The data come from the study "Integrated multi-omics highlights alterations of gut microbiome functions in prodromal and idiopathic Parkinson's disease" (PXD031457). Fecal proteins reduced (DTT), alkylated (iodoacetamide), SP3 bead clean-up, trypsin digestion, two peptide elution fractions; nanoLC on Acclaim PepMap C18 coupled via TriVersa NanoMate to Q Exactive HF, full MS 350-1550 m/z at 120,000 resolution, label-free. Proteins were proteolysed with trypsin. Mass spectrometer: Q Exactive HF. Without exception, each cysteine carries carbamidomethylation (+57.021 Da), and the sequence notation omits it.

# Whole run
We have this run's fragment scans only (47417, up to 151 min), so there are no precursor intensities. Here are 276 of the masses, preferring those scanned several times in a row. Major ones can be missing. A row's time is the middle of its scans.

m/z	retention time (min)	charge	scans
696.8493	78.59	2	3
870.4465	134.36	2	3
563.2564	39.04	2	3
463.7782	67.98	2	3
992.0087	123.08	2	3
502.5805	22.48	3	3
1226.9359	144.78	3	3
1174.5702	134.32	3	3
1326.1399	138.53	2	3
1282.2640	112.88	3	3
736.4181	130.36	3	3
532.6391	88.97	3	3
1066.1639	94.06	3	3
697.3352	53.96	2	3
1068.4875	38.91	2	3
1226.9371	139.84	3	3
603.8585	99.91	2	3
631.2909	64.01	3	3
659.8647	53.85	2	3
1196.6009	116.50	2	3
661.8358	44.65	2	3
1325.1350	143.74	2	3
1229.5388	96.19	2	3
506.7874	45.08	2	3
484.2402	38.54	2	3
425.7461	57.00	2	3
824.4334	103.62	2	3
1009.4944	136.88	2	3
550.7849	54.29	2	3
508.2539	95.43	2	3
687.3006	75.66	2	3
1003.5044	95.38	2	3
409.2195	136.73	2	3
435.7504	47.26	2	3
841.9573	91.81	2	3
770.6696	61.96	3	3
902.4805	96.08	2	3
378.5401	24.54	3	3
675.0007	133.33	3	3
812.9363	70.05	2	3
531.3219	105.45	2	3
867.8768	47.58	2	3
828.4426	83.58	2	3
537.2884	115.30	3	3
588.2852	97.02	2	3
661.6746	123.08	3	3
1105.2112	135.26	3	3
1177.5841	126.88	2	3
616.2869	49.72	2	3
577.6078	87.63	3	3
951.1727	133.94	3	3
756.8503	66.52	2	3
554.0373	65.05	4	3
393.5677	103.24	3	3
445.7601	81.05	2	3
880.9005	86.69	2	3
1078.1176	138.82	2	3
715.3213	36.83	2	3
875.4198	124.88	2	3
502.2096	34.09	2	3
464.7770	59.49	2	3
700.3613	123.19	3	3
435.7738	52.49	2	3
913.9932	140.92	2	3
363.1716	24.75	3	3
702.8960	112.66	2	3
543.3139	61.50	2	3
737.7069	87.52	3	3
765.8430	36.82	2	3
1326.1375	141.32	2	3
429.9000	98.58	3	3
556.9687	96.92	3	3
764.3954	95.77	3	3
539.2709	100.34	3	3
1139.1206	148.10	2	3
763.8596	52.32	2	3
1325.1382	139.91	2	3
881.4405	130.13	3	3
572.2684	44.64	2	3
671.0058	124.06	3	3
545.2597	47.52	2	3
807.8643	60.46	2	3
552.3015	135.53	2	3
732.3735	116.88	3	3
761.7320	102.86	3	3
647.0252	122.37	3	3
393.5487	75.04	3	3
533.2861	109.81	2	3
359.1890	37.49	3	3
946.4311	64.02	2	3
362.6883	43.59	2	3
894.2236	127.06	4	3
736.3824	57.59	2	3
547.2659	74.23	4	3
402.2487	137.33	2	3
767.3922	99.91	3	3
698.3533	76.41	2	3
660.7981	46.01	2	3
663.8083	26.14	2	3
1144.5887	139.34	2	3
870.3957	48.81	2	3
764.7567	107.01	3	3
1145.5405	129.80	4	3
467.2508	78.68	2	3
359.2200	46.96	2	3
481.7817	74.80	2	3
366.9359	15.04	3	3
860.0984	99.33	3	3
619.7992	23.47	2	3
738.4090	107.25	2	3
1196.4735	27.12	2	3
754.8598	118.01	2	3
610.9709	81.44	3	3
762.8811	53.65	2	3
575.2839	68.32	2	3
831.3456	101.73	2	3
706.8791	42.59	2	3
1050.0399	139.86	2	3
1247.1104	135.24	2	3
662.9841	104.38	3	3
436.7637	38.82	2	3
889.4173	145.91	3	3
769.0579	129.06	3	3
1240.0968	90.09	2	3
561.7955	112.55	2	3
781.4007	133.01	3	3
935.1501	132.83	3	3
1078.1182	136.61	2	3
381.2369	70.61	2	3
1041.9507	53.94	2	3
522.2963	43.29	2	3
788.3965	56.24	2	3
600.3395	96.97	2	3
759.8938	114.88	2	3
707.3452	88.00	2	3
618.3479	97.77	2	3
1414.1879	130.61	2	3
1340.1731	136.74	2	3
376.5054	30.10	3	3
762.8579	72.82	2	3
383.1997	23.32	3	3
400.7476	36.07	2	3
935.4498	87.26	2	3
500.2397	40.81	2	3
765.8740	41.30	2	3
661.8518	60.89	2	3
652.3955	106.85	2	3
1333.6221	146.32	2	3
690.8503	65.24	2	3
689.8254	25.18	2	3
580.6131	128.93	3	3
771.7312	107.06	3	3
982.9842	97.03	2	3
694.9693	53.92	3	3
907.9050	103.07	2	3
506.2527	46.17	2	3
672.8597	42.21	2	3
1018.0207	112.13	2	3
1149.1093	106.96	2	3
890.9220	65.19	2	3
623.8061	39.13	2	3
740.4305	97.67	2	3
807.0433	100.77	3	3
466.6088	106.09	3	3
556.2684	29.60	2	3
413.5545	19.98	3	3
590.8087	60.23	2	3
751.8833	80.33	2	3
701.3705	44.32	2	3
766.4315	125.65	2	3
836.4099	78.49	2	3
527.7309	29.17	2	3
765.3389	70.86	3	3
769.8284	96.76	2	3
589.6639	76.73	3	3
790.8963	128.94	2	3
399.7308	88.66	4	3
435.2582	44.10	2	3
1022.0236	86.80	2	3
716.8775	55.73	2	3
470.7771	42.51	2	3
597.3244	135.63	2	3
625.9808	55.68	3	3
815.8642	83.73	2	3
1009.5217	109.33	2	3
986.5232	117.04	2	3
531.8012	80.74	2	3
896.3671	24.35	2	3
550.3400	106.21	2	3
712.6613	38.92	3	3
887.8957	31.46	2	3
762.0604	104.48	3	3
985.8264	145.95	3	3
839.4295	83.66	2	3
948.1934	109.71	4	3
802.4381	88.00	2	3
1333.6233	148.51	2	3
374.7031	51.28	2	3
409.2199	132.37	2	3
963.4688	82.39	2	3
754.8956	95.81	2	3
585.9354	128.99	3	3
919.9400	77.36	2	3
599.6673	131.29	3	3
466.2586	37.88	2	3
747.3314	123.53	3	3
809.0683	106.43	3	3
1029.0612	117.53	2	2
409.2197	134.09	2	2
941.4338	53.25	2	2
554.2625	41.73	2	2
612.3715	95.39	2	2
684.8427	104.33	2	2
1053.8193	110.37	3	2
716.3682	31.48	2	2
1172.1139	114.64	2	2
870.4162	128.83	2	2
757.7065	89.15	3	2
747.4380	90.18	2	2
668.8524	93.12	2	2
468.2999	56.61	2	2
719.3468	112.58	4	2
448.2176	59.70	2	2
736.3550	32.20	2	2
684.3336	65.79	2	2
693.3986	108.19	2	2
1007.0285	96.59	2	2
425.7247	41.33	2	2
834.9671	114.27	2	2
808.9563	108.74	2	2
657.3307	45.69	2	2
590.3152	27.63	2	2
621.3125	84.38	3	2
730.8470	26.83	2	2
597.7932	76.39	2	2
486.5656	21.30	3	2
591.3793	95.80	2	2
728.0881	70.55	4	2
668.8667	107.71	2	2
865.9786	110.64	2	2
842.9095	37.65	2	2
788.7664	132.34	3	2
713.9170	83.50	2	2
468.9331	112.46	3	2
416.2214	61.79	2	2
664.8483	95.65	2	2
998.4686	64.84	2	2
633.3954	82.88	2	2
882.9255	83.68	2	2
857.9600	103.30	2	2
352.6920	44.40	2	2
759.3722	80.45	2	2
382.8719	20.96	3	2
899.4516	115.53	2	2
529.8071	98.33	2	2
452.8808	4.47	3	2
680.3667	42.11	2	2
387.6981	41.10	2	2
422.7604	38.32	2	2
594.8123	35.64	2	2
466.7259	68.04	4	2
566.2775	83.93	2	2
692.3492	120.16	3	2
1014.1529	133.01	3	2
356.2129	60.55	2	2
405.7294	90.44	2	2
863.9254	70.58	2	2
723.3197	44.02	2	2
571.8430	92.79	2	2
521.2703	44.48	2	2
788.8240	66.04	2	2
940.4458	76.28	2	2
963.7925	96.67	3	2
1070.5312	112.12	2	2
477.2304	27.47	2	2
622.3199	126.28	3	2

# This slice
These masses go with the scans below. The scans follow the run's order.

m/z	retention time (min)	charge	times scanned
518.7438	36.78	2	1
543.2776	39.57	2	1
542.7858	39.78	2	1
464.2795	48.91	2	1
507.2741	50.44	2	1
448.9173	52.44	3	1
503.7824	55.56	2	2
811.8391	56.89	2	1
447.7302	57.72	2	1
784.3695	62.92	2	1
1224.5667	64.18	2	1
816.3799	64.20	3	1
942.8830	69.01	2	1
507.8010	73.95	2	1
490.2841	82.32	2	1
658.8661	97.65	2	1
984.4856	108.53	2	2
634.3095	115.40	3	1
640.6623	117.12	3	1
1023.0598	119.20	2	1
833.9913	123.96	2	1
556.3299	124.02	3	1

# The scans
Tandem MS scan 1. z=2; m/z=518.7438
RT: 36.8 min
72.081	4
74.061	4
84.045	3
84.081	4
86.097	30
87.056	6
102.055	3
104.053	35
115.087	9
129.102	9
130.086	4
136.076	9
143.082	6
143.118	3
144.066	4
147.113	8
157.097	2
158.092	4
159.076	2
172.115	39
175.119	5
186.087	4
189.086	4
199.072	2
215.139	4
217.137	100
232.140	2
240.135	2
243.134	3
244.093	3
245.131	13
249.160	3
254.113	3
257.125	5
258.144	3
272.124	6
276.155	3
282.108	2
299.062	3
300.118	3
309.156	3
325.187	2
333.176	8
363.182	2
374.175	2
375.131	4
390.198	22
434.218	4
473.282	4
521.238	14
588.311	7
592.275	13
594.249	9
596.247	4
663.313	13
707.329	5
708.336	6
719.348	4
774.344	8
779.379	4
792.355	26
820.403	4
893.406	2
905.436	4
Peak identities:
147.11 → y1
276.16 → y2
333.18 → y3
390.20 → y4
521.24 → y5
592.28 → y6
663.31 → y7
792.36 → y8
905.44 → y9
245.13 → b2
374.18 → b3
129.10 → y1-18
130.09 → y1-17
258.14 → y2-18
774.34 → y8-18
217.14 → a2
215.14 → int(IE-28)
243.13 → int(IE)
244.09 → int(GGE)
254.11 → int(EAA-18)
272.12 → int(EAA)
375.13 → int(MGGE)
84.05 → E-18 immonium
84.08 → K-17 immonium
86.10 → L/I immonium
102.06 → E immonium
104.05 → M immonium
Leading candidate: MIEAAMGGEK
How sure: near certain, 99%
Probably mixed in: AANALCAGMR (2+), giving b2 143.08, y1 175.12, b3 257.13, y3 363.18, y4 434.22, y5 594.25, y6 707.33

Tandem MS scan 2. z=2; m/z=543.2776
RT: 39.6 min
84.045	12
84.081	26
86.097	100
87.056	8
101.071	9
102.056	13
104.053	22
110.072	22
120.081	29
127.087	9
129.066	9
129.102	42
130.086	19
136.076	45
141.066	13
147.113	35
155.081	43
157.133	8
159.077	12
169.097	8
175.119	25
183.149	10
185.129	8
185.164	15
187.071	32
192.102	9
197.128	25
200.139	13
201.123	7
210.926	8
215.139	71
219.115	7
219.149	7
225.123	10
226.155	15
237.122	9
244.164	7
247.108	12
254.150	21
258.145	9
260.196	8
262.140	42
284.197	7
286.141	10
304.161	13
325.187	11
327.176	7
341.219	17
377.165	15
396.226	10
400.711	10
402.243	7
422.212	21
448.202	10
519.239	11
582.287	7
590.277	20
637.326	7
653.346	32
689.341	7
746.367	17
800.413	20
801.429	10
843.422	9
Peak identities:
147.11 → y1
262.14 → y2
377.17 → y3
448.20 → y4
519.24 → y5
590.28 → y6
689.34 → y7
746.37 → y8
843.42 → y9
422.21 → y9^2
129.10 → y1-18
130.09 → y1-17
225.12 → b2-18
102.06 → a1
215.14 → a2
254.15 → int(PGV)
325.19 → int(PGVA)
396.23 → int(PGVAA)
84.05 → E-18 immonium
84.08 → K-17 immonium
86.10 → L/I immonium
Leading candidate: ELPGVAAADDK
How sure: very likely, 85%

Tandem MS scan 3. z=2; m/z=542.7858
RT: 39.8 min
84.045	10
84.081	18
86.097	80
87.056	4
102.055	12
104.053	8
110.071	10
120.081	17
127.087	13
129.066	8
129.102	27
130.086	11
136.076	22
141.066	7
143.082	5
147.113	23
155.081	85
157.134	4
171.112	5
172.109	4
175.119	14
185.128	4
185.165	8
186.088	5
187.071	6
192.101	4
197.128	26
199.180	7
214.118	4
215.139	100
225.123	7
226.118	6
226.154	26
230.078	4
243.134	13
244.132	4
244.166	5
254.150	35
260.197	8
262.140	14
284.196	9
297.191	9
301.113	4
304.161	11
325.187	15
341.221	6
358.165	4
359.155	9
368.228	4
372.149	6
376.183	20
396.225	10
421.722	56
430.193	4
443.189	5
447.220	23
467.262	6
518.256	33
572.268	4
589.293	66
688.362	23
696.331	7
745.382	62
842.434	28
Peak identities:
147.11 → y1
262.14 → y2
376.18 → y3
447.22 → y4
518.26 → y5
589.29 → y6
688.36 → y7
745.38 → y8
842.43 → y9
421.72 → y9^2
243.13 → b2
129.10 → y1-18
130.09 → y1-17
244.13 → y2-18
359.16 → y3-17
430.19 → y4-17
572.27 → y6-17
225.12 → b2-18
102.06 → a1
215.14 → a2
127.09 → int(PG-28)
143.08 → int(AA)
155.08 → int(PG)
171.11 → int(VA)
186.09 → int(AN)
214.12 → int(AAA)
230.08 → int(ND)
254.15 → int(PGV)
301.11 → int(AND)
325.19 → int(PGVA)
372.15 → int(AAND)
396.23 → int(PGVAA)
467.26 → int(PGVAAA)
84.05 → E-18 immonium
84.08 → K-17 immonium
86.10 → L/I immonium
87.06 → N immonium
Leading candidate: ELPGVAAANDK
How sure: near certain, 99%

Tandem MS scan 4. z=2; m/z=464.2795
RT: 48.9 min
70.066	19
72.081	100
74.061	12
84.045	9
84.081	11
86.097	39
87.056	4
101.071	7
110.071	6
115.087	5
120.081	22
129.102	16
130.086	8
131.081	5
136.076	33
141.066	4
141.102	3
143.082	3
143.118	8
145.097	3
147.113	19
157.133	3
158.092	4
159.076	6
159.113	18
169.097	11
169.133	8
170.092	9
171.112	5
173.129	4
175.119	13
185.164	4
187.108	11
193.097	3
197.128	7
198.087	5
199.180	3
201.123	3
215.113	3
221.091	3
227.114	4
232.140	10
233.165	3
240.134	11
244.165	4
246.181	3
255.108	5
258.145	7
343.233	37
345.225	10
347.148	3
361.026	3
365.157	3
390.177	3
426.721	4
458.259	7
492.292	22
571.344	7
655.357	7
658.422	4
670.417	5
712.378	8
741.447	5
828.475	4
Peak identities:
147.11 → y1
246.18 → y2
343.23 → y3
458.26 → y4
571.34 → y5
670.42 → y6
741.45 → y7
828.48 → y8
187.11 → b2
258.15 → b3
129.10 → y1-18
130.09 → y1-17
169.10 → b2-18
240.13 → b3-18
159.11 → a2
131.08 → int(SA-28)
141.07 → int(SA-18)
143.12 → int(AV-28)
159.08 → int(SA)
169.13 → int(PV-28)
171.11 → int(AV)
197.13 → int(PV)
70.07 → P immonium
72.08 → V immonium
84.08 → K-17 immonium
86.10 → L/I immonium
Leading candidate: VSAVLDPVK
How sure: toss-up, 50%
Also possible: VSAVIDPVK (toss-up, 50%)
The I/L forms fit the peaks equally well.

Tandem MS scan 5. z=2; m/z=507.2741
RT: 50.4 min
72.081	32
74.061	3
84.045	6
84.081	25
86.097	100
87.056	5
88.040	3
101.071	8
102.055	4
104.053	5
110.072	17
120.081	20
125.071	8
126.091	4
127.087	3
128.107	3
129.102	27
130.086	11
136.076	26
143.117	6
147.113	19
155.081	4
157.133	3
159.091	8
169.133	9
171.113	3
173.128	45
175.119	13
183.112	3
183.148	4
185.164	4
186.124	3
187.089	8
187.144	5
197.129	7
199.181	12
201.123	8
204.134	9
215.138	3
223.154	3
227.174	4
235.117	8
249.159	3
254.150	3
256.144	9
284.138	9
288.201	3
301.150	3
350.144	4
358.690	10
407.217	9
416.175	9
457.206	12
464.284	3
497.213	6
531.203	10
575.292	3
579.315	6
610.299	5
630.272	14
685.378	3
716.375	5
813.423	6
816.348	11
Peak identities:
147.11 → y1
204.13 → y2
464.28 → y4
579.32 → y5
716.38 → y6
358.69 → y6^2
813.42 → y7
407.22 → y7^2
201.12 → b2
129.10 → y1-18
130.09 → y1-17
186.12 → y2-18
183.11 → b2-18
173.13 → a2
143.12 → int(IG-28)
171.11 → int(IG)
235.12 → int(PH)
350.14 → int(PHD)
497.21 → int(PHDF)
610.30 → int(PHDFI)
84.08 → K-17 immonium
86.10 → L/I immonium
88.04 → D immonium
110.07 → H immonium
120.08 → F immonium
Leading candidate: SIPHDFIGK
How sure: near certain, 99%

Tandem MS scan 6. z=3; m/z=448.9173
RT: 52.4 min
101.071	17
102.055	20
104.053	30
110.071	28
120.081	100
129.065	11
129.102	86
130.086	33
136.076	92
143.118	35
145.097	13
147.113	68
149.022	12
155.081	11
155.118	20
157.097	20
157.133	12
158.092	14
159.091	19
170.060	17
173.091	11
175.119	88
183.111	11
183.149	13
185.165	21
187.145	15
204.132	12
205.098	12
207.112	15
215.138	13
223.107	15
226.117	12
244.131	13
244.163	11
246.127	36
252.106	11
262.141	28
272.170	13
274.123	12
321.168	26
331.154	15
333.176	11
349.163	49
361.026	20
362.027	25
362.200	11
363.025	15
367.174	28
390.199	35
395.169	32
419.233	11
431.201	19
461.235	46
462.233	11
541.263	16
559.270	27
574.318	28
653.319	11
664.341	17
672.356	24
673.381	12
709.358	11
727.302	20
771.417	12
Peak identities:
147.11 → y1
262.14 → y2
333.18 → y3
390.20 → y4
461.24 → y5
574.32 → y6
673.38 → y7
244.13 → b2
559.27 → b5
672.36 → b6
771.42 → b7
129.10 → y1-18
130.09 → y1-17
226.12 → b2-18
541.26 → b5-18
Leading candidate: KDDTVIVIAGADK
How sure: near certain, 99%

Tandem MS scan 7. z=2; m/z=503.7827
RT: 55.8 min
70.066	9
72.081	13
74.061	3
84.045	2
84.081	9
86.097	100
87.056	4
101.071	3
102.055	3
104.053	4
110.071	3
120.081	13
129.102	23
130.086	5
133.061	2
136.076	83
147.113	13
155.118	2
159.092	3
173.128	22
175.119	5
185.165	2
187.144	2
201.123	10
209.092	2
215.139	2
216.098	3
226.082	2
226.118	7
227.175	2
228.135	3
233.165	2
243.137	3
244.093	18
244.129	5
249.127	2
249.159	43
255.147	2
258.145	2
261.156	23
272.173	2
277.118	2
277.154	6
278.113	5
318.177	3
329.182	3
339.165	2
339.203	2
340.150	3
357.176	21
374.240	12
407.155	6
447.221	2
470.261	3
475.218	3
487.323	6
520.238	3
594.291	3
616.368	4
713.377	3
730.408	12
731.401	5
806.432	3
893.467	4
Peak identities:
147.11 → y1
261.16 → y2
374.24 → y3
487.32 → y4
616.37 → y5
730.41 → y6
893.47 → y7
277.15 → b2
520.24 → b4
129.10 → y1-18
130.09 → y1-17
244.13 → y2-17
713.38 → y6-17
249.16 → a2
216.10 → int(NE-28)
226.08 → int(NE-18)
227.18 → int(LL)
228.14 → int(LN)
244.09 → int(NE)
278.11 → int(YN)
339.17 → int(NEL-18)
357.18 → int(NEL)
407.16 → int(YNE)
470.26 → int(NELL)
84.05 → E-18 immonium
84.08 → K-17 immonium
86.10 → L/I immonium
87.06 → N immonium
102.06 → E immonium
136.08 → Y immonium
Leading candidate: LYNELLNK
How sure: near certain, 99%

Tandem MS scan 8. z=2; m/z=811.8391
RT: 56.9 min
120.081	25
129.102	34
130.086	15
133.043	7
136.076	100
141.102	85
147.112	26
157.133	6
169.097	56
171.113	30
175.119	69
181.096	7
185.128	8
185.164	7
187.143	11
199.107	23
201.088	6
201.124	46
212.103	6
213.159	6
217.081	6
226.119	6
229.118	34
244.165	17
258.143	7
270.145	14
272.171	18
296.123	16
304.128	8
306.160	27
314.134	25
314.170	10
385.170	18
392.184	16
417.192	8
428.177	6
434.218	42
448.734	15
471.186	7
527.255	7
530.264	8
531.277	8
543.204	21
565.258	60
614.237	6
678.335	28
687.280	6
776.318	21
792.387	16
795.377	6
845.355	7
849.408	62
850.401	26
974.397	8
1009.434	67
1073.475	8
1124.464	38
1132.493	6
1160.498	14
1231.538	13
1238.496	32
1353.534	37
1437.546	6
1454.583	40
Peak identities:
175.12 → y1
306.16 → y2
434.22 → y3
565.26 → y4
792.39 → y6
849.41 → y7
1009.43 → y8
1124.46 → y9
1238.50 → y10
1353.53 → y11
1454.58 → y12
776.32 → y13^2
169.10 → b2
270.15 → b3
385.17 → b4
614.24 → b6
417.19 → y3-17
1437.55 → y12-17
141.10 → a2
171.11 → int(PT-28)
181.10 → int(PT-18)
199.11 → int(PT)
217.08 → int(TD)
296.12 → int(PTD-18)
314.13 → int(PTD)
428.18 → int(PTDN)
543.20 → int(PTDND)
133.04 → C(cam) immonium
Leading candidate: APTDNDCGNLMQMR
How sure: near certain, 99%

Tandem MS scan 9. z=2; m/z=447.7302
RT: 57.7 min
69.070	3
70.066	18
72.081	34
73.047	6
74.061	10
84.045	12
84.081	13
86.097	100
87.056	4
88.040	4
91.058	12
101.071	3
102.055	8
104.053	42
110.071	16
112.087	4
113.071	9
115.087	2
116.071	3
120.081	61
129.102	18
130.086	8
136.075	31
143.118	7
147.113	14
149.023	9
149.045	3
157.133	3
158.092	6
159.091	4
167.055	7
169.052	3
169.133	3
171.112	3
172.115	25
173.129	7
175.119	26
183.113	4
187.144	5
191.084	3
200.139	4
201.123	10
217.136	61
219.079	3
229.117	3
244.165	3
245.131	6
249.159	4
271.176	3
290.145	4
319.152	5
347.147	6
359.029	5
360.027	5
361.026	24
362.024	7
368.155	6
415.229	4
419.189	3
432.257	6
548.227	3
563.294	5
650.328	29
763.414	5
Peak identities:
175.12 → y1
432.26 → y4
563.29 → y5
650.33 → y6
763.41 → y7
245.13 → b2
158.09 → y1-17
271.18 → y2-17
415.23 → y4-17
217.14 → a2
86.10 → L/I immonium
104.05 → M immonium
112.09 → R-17 immonium
Leading candidate: MLSMSGIR
How sure: very likely, 85%

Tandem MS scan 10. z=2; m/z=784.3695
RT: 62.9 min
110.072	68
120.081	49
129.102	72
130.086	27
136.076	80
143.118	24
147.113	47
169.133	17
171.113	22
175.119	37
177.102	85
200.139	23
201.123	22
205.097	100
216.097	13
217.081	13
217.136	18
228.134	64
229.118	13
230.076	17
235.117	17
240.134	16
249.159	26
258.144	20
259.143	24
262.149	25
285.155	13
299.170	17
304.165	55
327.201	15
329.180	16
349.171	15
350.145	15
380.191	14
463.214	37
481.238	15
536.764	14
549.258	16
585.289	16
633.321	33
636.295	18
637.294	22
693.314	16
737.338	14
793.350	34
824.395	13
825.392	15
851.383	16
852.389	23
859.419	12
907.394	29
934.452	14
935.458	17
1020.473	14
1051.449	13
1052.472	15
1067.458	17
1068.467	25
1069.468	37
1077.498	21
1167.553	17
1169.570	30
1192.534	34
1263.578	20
Peak identities:
147.11 → y1
349.17 → y3
463.21 → y4
633.32 → y6
793.35 → y7
907.39 → y8
1020.47 → y9
1077.50 → y10
1192.53 → y11
205.10 → b2
304.17 → b3
129.10 → y1-18
130.09 → y1-17
177.10 → a2
285.16 → int(GLN)
120.08 → F immonium
Leading candidate: GFVAN[Deamidated]GLNCGLNSDK as its M+1 isotope
How sure: very likely, 90%

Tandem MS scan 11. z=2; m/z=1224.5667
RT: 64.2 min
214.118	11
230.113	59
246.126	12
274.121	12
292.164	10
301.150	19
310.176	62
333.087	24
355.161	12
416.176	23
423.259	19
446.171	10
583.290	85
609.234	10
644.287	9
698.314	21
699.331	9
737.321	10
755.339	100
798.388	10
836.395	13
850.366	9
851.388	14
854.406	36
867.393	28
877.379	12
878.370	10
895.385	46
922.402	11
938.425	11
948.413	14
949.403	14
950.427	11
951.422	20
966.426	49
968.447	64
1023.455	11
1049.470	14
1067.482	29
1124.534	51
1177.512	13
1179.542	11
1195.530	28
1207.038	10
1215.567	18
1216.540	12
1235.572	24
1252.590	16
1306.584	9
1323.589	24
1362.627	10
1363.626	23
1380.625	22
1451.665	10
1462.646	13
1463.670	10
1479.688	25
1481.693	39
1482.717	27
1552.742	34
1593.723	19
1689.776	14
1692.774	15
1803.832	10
Peak identities:
310.18 → y2
423.26 → y3
583.29 → y4
698.31 → y5
755.34 → y6
854.41 → y7
968.45 → y8
1124.53 → y10
1252.59 → y11
1481.69 → y13
1552.74 → y14
1803.83 → y16
230.11 → b2
301.15 → b3
416.18 → b4
644.29 → b6
895.39 → b8
966.43 → b9
1067.48 → b10
1195.53 → b11
1323.59 → b12
1380.63 → b13
1479.69 → b14
1593.72 → b15
1692.77 → b16
292.16 → y2-18
737.32 → y6-18
836.40 → y7-18
950.43 → y8-18
951.42 → y8-17
1235.57 → y11-17
1363.63 → y12-17
877.38 → b8-18
878.37 → b8-17
948.41 → b9-18
949.40 → b9-17
1049.47 → b10-18
1177.51 → b11-18
1462.65 → b14-17
867.39 → a8
938.43 → a9
214.12 → int(VN)
246.13 → int(CL-28)
274.12 → int(CL)
333.09 → int(GDC)
446.17 → int(GDCL)
Leading candidate: TQADLDNHATQQGVNVGDCLYK as its M+1 isotope
How sure: near certain, 99%

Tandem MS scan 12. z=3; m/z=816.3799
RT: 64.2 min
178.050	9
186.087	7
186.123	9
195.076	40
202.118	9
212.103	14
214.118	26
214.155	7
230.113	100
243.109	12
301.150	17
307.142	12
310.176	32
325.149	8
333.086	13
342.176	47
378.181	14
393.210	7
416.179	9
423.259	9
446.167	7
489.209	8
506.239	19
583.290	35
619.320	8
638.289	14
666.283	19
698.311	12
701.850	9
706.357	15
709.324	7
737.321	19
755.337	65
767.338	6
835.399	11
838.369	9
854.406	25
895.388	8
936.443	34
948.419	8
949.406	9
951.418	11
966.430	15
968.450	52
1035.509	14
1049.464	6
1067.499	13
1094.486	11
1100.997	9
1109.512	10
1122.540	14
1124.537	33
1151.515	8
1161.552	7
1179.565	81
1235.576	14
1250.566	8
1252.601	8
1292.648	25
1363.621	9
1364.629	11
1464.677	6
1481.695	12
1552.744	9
Peak identities:
310.18 → y2
423.26 → y3
583.29 → y4
698.31 → y5
755.34 → y6
854.41 → y7
968.45 → y8
1124.54 → y10
1252.60 → y11
1481.70 → y13
1552.74 → y14
1109.51 → y20^2
230.11 → b2
301.15 → b3
416.18 → b4
895.39 → b8
966.43 → b9
737.32 → y6-18
951.42 → y8-17
1235.58 → y11-17
1363.62 → y12-17
1464.68 → y13-17
1101.00 → y20-17^2
212.10 → b2-18
948.42 → b9-18
949.41 → b9-17
1049.46 → b10-18
202.12 → a2
186.09 → int(QG)
186.12 → int(VN-28)
214.12 → int(VN)
333.09 → int(GDC)
446.17 → int(GDCL)
1364.63 → y12-17+i
Leading candidate: TQADLDNHATQQGVNVGDCLYK
How sure: near certain, 99%

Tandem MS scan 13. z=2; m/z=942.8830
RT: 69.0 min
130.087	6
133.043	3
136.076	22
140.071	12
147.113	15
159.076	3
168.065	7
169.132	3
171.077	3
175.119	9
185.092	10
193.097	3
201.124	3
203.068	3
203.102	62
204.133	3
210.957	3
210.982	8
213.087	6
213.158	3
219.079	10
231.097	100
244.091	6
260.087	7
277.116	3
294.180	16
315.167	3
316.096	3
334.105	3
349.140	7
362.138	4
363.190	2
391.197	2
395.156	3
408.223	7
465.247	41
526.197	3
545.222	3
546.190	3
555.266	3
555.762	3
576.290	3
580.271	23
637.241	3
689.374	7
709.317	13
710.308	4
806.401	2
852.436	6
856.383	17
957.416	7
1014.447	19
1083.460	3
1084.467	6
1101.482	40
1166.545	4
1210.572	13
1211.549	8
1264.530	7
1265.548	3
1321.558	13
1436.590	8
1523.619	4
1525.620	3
Peak identities:
147.11 → y1
294.18 → y2
408.22 → y3
465.25 → y4
580.27 → y5
709.32 → y6
856.38 → y7
1014.45 → y9
1101.48 → y10
1264.53 → y11
1321.56 → y12
1436.59 → y13
1523.62 → y14
231.10 → b2
362.14 → b3
130.09 → y1-17
391.20 → y3-17
1083.46 → y10-18
1084.47 → y10-17
213.09 → b2-18
546.19 → b5-18
203.10 → a2
159.08 → int(GT)
203.07 → int(SD)
219.08 → int(MS)
260.09 → int(SDG)
277.12 → int(FE)
316.10 → int(MSD-18)
334.11 → int(MSD)
136.08 → Y immonium
Leading candidate: TEMSDGYSGTFEDGNFK
How sure: near certain, 99%

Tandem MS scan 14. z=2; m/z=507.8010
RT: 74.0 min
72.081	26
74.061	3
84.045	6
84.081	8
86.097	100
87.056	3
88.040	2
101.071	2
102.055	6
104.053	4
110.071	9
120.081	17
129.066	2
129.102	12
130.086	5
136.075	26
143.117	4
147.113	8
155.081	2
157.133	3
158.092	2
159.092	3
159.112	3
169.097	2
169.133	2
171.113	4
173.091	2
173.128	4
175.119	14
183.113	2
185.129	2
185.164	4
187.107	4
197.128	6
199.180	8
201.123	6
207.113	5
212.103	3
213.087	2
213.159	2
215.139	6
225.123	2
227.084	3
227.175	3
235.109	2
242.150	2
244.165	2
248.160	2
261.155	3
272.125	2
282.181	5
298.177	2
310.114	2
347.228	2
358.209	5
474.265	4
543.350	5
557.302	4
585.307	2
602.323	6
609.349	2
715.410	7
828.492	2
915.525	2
Peak identities:
175.12 → y1
474.27 → y4
602.32 → y5
715.41 → y6
358.21 → y6^2
828.49 → y7
915.53 → y8
187.11 → b2
158.09 → y1-17
585.31 → y5-17
169.10 → b2-18
282.18 → b3-18
159.11 → a2
157.13 → int(AI-28)
173.13 → int(SI-28)
183.11 → int(SI-18)
185.13 → int(AI)
199.18 → int(II-28)
201.12 → int(SI)
227.18 → int(II)
242.15 → int(IQ)
72.08 → V immonium
84.05 → Q-17 immonium
86.10 → L/I immonium
88.04 → D immonium
101.07 → Q immonium
Leading candidate: VSIIQAIDR
How sure: near certain, 99%

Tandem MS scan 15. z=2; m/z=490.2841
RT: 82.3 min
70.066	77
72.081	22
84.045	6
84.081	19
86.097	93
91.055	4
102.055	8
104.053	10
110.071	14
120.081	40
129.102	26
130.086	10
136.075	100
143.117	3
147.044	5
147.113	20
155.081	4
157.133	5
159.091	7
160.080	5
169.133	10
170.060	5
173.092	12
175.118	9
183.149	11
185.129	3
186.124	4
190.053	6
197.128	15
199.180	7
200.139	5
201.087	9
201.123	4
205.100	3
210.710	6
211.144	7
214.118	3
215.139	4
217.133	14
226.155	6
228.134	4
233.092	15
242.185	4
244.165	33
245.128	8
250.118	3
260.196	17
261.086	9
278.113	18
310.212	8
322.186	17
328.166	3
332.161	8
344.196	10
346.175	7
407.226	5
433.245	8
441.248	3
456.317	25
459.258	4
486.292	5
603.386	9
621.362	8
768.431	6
Peak identities:
147.11 → y1
260.20 → y2
456.32 → y4
603.39 → y5
278.11 → b2
129.10 → y1-18
130.09 → y1-17
242.19 → y2-18
261.09 → b2-17
250.12 → a2
169.13 → int(PV-28)
186.12 → int(NV-28)
197.13 → int(PV)
214.12 → int(NV)
217.13 → int(FP-28)
245.13 → int(FP)
310.21 → int(PVL)
344.20 → int(VFP)
70.07 → P immonium
72.08 → V immonium
84.08 → K-17 immonium
86.10 → L/I immonium
120.08 → F immonium
136.08 → Y immonium
Leading candidate: YNVFPVLK
How sure: near certain, 99%

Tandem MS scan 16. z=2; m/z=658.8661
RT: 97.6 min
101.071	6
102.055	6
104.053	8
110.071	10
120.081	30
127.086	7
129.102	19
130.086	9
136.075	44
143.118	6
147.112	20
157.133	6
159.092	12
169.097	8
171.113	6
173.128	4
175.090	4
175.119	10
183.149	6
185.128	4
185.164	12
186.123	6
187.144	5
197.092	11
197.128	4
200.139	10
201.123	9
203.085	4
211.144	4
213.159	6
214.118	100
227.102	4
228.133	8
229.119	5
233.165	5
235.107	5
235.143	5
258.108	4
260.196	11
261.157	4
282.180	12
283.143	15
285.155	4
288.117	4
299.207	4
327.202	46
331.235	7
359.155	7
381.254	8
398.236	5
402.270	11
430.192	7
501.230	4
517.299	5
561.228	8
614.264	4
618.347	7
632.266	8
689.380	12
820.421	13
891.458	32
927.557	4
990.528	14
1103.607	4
Peak identities:
147.11 → y1
260.20 → y2
331.24 → y3
402.27 → y4
517.30 → y5
618.35 → y6
689.38 → y7
820.42 → y8
891.46 → y9
990.53 → y10
1103.61 → y11
214.12 → b2
327.20 → b3
129.10 → y1-18
130.09 → y1-17
197.09 → b2-17
186.12 → a2
299.21 → a3
143.12 → int(VA-28)
157.13 → int(AI-28)
171.11 → int(VA)
175.09 → int(AM-28)
185.13 → int(AI)
185.16 → int(LV-28)
200.14 → int(NL-28)
203.09 → int(AM)
213.16 → int(LV)
228.13 → int(NL)
258.11 → int(DAA)
288.12 → int(ATD)
359.16 → int(ATDA)
398.24 → int(NLVA)
104.05 → M immonium
Leading candidate: VNLVAMATDAAIK
How sure: near certain, 99%

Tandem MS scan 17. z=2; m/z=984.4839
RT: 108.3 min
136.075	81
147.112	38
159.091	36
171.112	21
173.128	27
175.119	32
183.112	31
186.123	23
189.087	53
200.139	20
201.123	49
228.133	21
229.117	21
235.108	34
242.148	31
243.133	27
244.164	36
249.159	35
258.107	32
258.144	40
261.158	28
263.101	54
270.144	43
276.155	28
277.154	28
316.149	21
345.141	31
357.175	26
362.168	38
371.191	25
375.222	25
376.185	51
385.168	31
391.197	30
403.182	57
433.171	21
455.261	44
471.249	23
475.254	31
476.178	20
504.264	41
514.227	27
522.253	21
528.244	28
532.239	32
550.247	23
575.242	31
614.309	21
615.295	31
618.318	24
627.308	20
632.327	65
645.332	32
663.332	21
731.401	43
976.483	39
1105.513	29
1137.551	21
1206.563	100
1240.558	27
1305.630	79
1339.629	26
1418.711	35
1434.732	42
Peak identities:
147.11 → y1
276.16 → y2
375.22 → y3
504.26 → y4
632.33 → y5
731.40 → y6
976.48 → y8
1105.51 → y9
1206.56 → y10
1305.63 → y11
1418.71 → y12
189.09 → b2
403.18 → b4
550.25 → b5
663.33 → b6
258.14 → y2-18
614.31 → y5-18
615.30 → y5-17
270.14 → b3-18
385.17 → b4-18
532.24 → b5-18
645.33 → b6-18
522.25 → a5
173.13 → int(TV-28)
183.11 → int(TV-18)
200.14 → int(VQ-28)
201.12 → int(TV)
228.13 → int(VQ)
229.12 → int(EV)
235.11 → int(DF-28)
258.11 → int(QE)
261.16 → int(FL)
263.10 → int(DF)
316.15 → int(TVD)
345.14 → int(TEN)
357.18 → int(VQE)
362.17 → int(VDF)
376.19 → int(DFL)
475.25 → int(VDFL)
476.18 → int(TENM)
Leading candidate: STVDFLVTENMVQEVEK
How sure: near certain, 99%

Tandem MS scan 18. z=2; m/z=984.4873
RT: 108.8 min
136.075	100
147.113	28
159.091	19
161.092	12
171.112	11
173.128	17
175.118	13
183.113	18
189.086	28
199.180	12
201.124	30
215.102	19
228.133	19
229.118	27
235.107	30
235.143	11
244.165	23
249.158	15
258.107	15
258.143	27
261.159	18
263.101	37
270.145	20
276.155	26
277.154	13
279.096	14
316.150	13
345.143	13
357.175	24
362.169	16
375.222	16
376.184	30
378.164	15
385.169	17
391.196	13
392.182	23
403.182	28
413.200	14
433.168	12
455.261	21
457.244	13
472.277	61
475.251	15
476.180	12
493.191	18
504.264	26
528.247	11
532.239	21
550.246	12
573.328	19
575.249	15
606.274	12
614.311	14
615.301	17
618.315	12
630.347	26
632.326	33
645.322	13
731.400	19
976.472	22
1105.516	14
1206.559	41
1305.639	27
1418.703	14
Same precursor as scan 17. The peaks in common include that scan's y4, y5, y6, y8, y9, y10, y11 and y12.
Peak identities:
147.11 → y1
276.16 → y2
375.22 → y3
504.26 → y4
632.33 → y5
731.40 → y6
976.47 → y8
1105.52 → y9
1206.56 → y10
1305.64 → y11
1418.70 → y12
189.09 → b2
403.18 → b4
550.25 → b5
258.14 → y2-18
614.31 → y5-18
615.30 → y5-17
270.15 → b3-18
385.17 → b4-18
532.24 → b5-18
645.32 → b6-18
161.09 → a2
316.15 → int(TVD)
357.18 → int(VQE)
362.17 → int(VDF)
376.18 → int(DFL)
475.25 → int(VDFL)
476.18 → int(TENM)
Leading candidate: STVDFLVTENMVQEVEK
How sure: near certain, 99%

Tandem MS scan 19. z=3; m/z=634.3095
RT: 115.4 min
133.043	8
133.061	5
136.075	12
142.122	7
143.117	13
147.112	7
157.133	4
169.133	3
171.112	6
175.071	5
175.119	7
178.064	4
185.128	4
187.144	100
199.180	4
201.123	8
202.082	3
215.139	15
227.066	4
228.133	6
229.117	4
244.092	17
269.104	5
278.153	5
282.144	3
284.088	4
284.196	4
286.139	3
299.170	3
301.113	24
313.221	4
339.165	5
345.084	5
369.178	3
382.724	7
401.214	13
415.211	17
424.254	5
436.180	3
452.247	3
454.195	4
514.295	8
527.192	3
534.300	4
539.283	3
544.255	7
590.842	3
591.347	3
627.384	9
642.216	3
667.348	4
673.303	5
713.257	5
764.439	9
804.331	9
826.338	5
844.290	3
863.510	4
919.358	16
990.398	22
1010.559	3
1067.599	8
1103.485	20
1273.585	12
Peak identities:
147.11 → y1
278.15 → y2
415.21 → y3
544.26 → y4
673.30 → y5
804.33 → y6
919.36 → y7
990.40 → y8
1103.49 → y9
1273.59 → y11
215.14 → b2
667.35 → b7-18
187.14 → a2
143.12 → int(GL-28)
157.13 → int(LA-28)
171.11 → int(GL)
185.13 → int(LA)
201.12 → int(ID-28)
228.13 → int(GLG)
229.12 → int(ID)
244.09 → int(DQ)
269.10 → int(HM)
284.20 → int(LGI)
299.17 → int(QGL)
301.11 → int(DQG)
527.19 → int(MEEH)
Leading candidate: TIDQGLGILADMEEHMK
How sure: near certain, 99%

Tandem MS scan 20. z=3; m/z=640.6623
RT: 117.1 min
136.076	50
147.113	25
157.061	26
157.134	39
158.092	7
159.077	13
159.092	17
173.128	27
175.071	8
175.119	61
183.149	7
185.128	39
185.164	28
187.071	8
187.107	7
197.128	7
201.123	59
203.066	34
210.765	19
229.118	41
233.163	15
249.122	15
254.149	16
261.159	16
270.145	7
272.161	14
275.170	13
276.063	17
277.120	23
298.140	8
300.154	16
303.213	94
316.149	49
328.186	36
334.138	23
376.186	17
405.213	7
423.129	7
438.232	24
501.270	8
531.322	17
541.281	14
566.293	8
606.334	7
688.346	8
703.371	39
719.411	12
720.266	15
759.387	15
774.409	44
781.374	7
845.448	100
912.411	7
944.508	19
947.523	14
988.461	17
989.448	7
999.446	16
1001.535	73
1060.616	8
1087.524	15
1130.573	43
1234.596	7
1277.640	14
Peak identities:
175.12 → y1
303.21 → y2
531.32 → y4
703.37 → y6
774.41 → y7
845.45 → y8
944.51 → y9
1001.54 → y10
501.27 → y10^2
1130.57 → y11
1277.64 → y12
203.07 → b2
316.15 → b3
158.09 → y1-17
298.14 → b3-18
175.07 → a2
159.08 → int(EG-28)
187.07 → int(EG)
201.12 → int(DI-28)
229.12 → int(DI)
233.16 → int(LF-28)
249.12 → int(FE-28)
261.16 → int(LF)
277.12 → int(FE)
328.19 → int(DIV)
334.14 → int(FEG)
376.19 → int(DLF)
Leading candidate: SDIVDLFEGVAAGDLDKR
How sure: near certain, 99%

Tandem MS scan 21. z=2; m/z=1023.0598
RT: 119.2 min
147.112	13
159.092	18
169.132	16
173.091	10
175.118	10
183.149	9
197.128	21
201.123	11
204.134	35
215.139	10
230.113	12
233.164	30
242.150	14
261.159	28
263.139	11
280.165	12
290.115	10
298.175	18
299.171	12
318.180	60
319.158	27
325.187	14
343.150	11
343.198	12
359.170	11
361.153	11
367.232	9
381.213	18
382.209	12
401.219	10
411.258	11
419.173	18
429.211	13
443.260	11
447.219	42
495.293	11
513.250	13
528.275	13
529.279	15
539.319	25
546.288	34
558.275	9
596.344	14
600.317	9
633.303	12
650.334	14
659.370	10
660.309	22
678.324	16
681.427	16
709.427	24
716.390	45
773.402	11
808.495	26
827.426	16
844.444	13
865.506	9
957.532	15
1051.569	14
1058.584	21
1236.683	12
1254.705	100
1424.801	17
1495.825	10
Peak identities:
147.11 → y1
204.13 → y2
844.44 → y9
957.53 → y10
1058.58 → y11
1254.71 → y13
1424.80 → y15
1495.83 → y16
261.16 → b2
318.18 → b3
678.32 → b7
429.21 → y5-17
528.28 → y6-17
827.43 → y9-17
1236.68 → y13-18
660.31 → b7-18
773.40 → b8-18
233.16 → a2
650.33 → a7
230.11 → int(TAG)
242.15 → int(AGL)
280.17 → int(PVT-18)
290.12 → int(GMT)
298.18 → int(PVT)
343.20 → int(TAGL)
361.15 → int(GMTA)
367.23 → int(GLPV)
411.26 → int(LPVT)
Leading candidate: IFGMTAGLPVTLEGLVGANGK
How sure: near certain, 98%

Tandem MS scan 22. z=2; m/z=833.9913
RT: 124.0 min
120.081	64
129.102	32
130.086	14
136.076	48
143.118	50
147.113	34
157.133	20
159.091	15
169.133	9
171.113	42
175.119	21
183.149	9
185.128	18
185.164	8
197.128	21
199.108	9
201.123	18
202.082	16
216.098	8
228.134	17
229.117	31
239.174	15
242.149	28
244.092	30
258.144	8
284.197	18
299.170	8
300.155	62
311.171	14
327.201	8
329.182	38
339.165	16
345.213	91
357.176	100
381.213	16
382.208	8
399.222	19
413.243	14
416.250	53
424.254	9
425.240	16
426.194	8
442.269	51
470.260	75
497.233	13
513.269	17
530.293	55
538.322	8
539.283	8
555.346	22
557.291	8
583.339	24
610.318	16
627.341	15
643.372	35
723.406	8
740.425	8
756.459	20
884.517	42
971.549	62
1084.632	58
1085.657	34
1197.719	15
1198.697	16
Peak identities:
147.11 → y1
345.21 → y3
416.25 → y4
530.29 → y5
643.37 → y6
756.46 → y7
884.52 → y9
971.55 → y10
1084.63 → y11
1197.72 → y12
171.11 → b2
284.20 → b3
399.22 → b4
470.26 → b5
583.34 → b6
129.10 → y1-18
130.09 → y1-17
327.20 → y3-18
513.27 → y5-17
740.43 → y15-17^2
381.21 → b4-18
143.12 → a2
555.35 → a6
157.13 → int(AI-28)
185.13 → int(AI)
199.11 → int(PT)
201.12 → int(LS)
216.10 → int(SGA)
228.13 → int(LN)
229.12 → int(ID)
242.15 → int(GAI)
258.14 → int(LSG)
299.17 → int(LNA)
300.16 → int(IDA)
329.18 → int(LSGA)
Leading candidate: GIIDAILSGAILNAPTK
How sure: near certain, 99%

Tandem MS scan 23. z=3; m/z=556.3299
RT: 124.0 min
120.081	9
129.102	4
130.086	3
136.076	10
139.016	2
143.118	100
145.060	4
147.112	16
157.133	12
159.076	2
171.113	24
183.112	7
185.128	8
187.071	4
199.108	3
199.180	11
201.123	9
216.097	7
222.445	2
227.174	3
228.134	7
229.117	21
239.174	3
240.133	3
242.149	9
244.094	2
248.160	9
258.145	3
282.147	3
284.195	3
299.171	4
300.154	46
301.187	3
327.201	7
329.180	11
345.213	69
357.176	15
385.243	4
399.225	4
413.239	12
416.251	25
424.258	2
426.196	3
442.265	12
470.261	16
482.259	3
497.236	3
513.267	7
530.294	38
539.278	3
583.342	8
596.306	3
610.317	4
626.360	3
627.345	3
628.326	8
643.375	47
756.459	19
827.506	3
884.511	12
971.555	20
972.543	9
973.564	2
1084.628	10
Same neutral mass as scan 22, in a different charge state and at about the same time. Shared peaks include that scan's y3, y4, y5, y6, y7, y9, y10 and y11.
Peak identities:
147.11 → y1
248.16 → y2
345.21 → y3
416.25 → y4
530.29 → y5
643.38 → y6
756.46 → y7
827.51 → y8
884.51 → y9
971.56 → y10
1084.63 → y11
171.11 → b2
284.20 → b3
399.23 → b4
470.26 → b5
583.34 → b6
129.10 → y1-18
130.09 → y1-17
327.20 → y3-18
513.27 → y5-17
626.36 → y6-17
143.12 → a2
442.27 → a5
145.06 → int(SG)
157.13 → int(AI-28)
159.08 → int(DA-28)
183.11 → int(LS-18)
185.13 → int(AI)
187.07 → int(DA)
199.11 → int(PT)
199.18 → int(II-28)
201.12 → int(LS)
216.10 → int(SGA)
227.17 → int(II)
228.13 → int(LN)
229.12 → int(ID)
240.13 → int(LSG-18)
242.15 → int(GAI)
258.15 → int(LSG)
299.17 → int(LNA)
300.15 → int(IDA)
329.18 → int(LSGA)
385.24 → int(AILS)
413.24 → int(IIDA)
Leading candidate: GIIDAILSGAILNAPTK
How sure: near certain, 99%

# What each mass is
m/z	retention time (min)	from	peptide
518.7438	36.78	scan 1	MIEAAMGGEK
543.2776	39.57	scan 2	ELPGVAAADDK
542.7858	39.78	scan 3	ELPGVAAANDK
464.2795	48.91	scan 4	VSAVLDPVK (I or L uncertain)
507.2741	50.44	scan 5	SIPHDFIGK
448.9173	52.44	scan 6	KDDTVIVIAGADK
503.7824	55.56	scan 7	LYNELLNK
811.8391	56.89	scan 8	APTDNDCGNLMQMR
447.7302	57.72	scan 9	MLSMSGIR
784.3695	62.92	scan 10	GFVAN[Deamidated]GLNCGLNSDK as its M+1 isotope
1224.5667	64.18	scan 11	TQADLDNHATQQGVNVGDCLYK as its M+1 isotope
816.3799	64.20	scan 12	TQADLDNHATQQGVNVGDCLYK
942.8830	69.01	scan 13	TEMSDGYSGTFEDGNFK
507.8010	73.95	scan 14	VSIIQAIDR
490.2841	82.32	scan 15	YNVFPVLK
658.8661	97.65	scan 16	VNLVAMATDAAIK
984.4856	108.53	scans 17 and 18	STVDFLVTENMVQEVEK
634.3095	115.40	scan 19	TIDQGLGILADMEEHMK
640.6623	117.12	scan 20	SDIVDLFEGVAAGDLDKR
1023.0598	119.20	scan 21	IFGMTAGLPVTLEGLVGANGK
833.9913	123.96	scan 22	GIIDAILSGAILNAPTK
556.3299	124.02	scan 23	GIIDAILSGAILNAPTK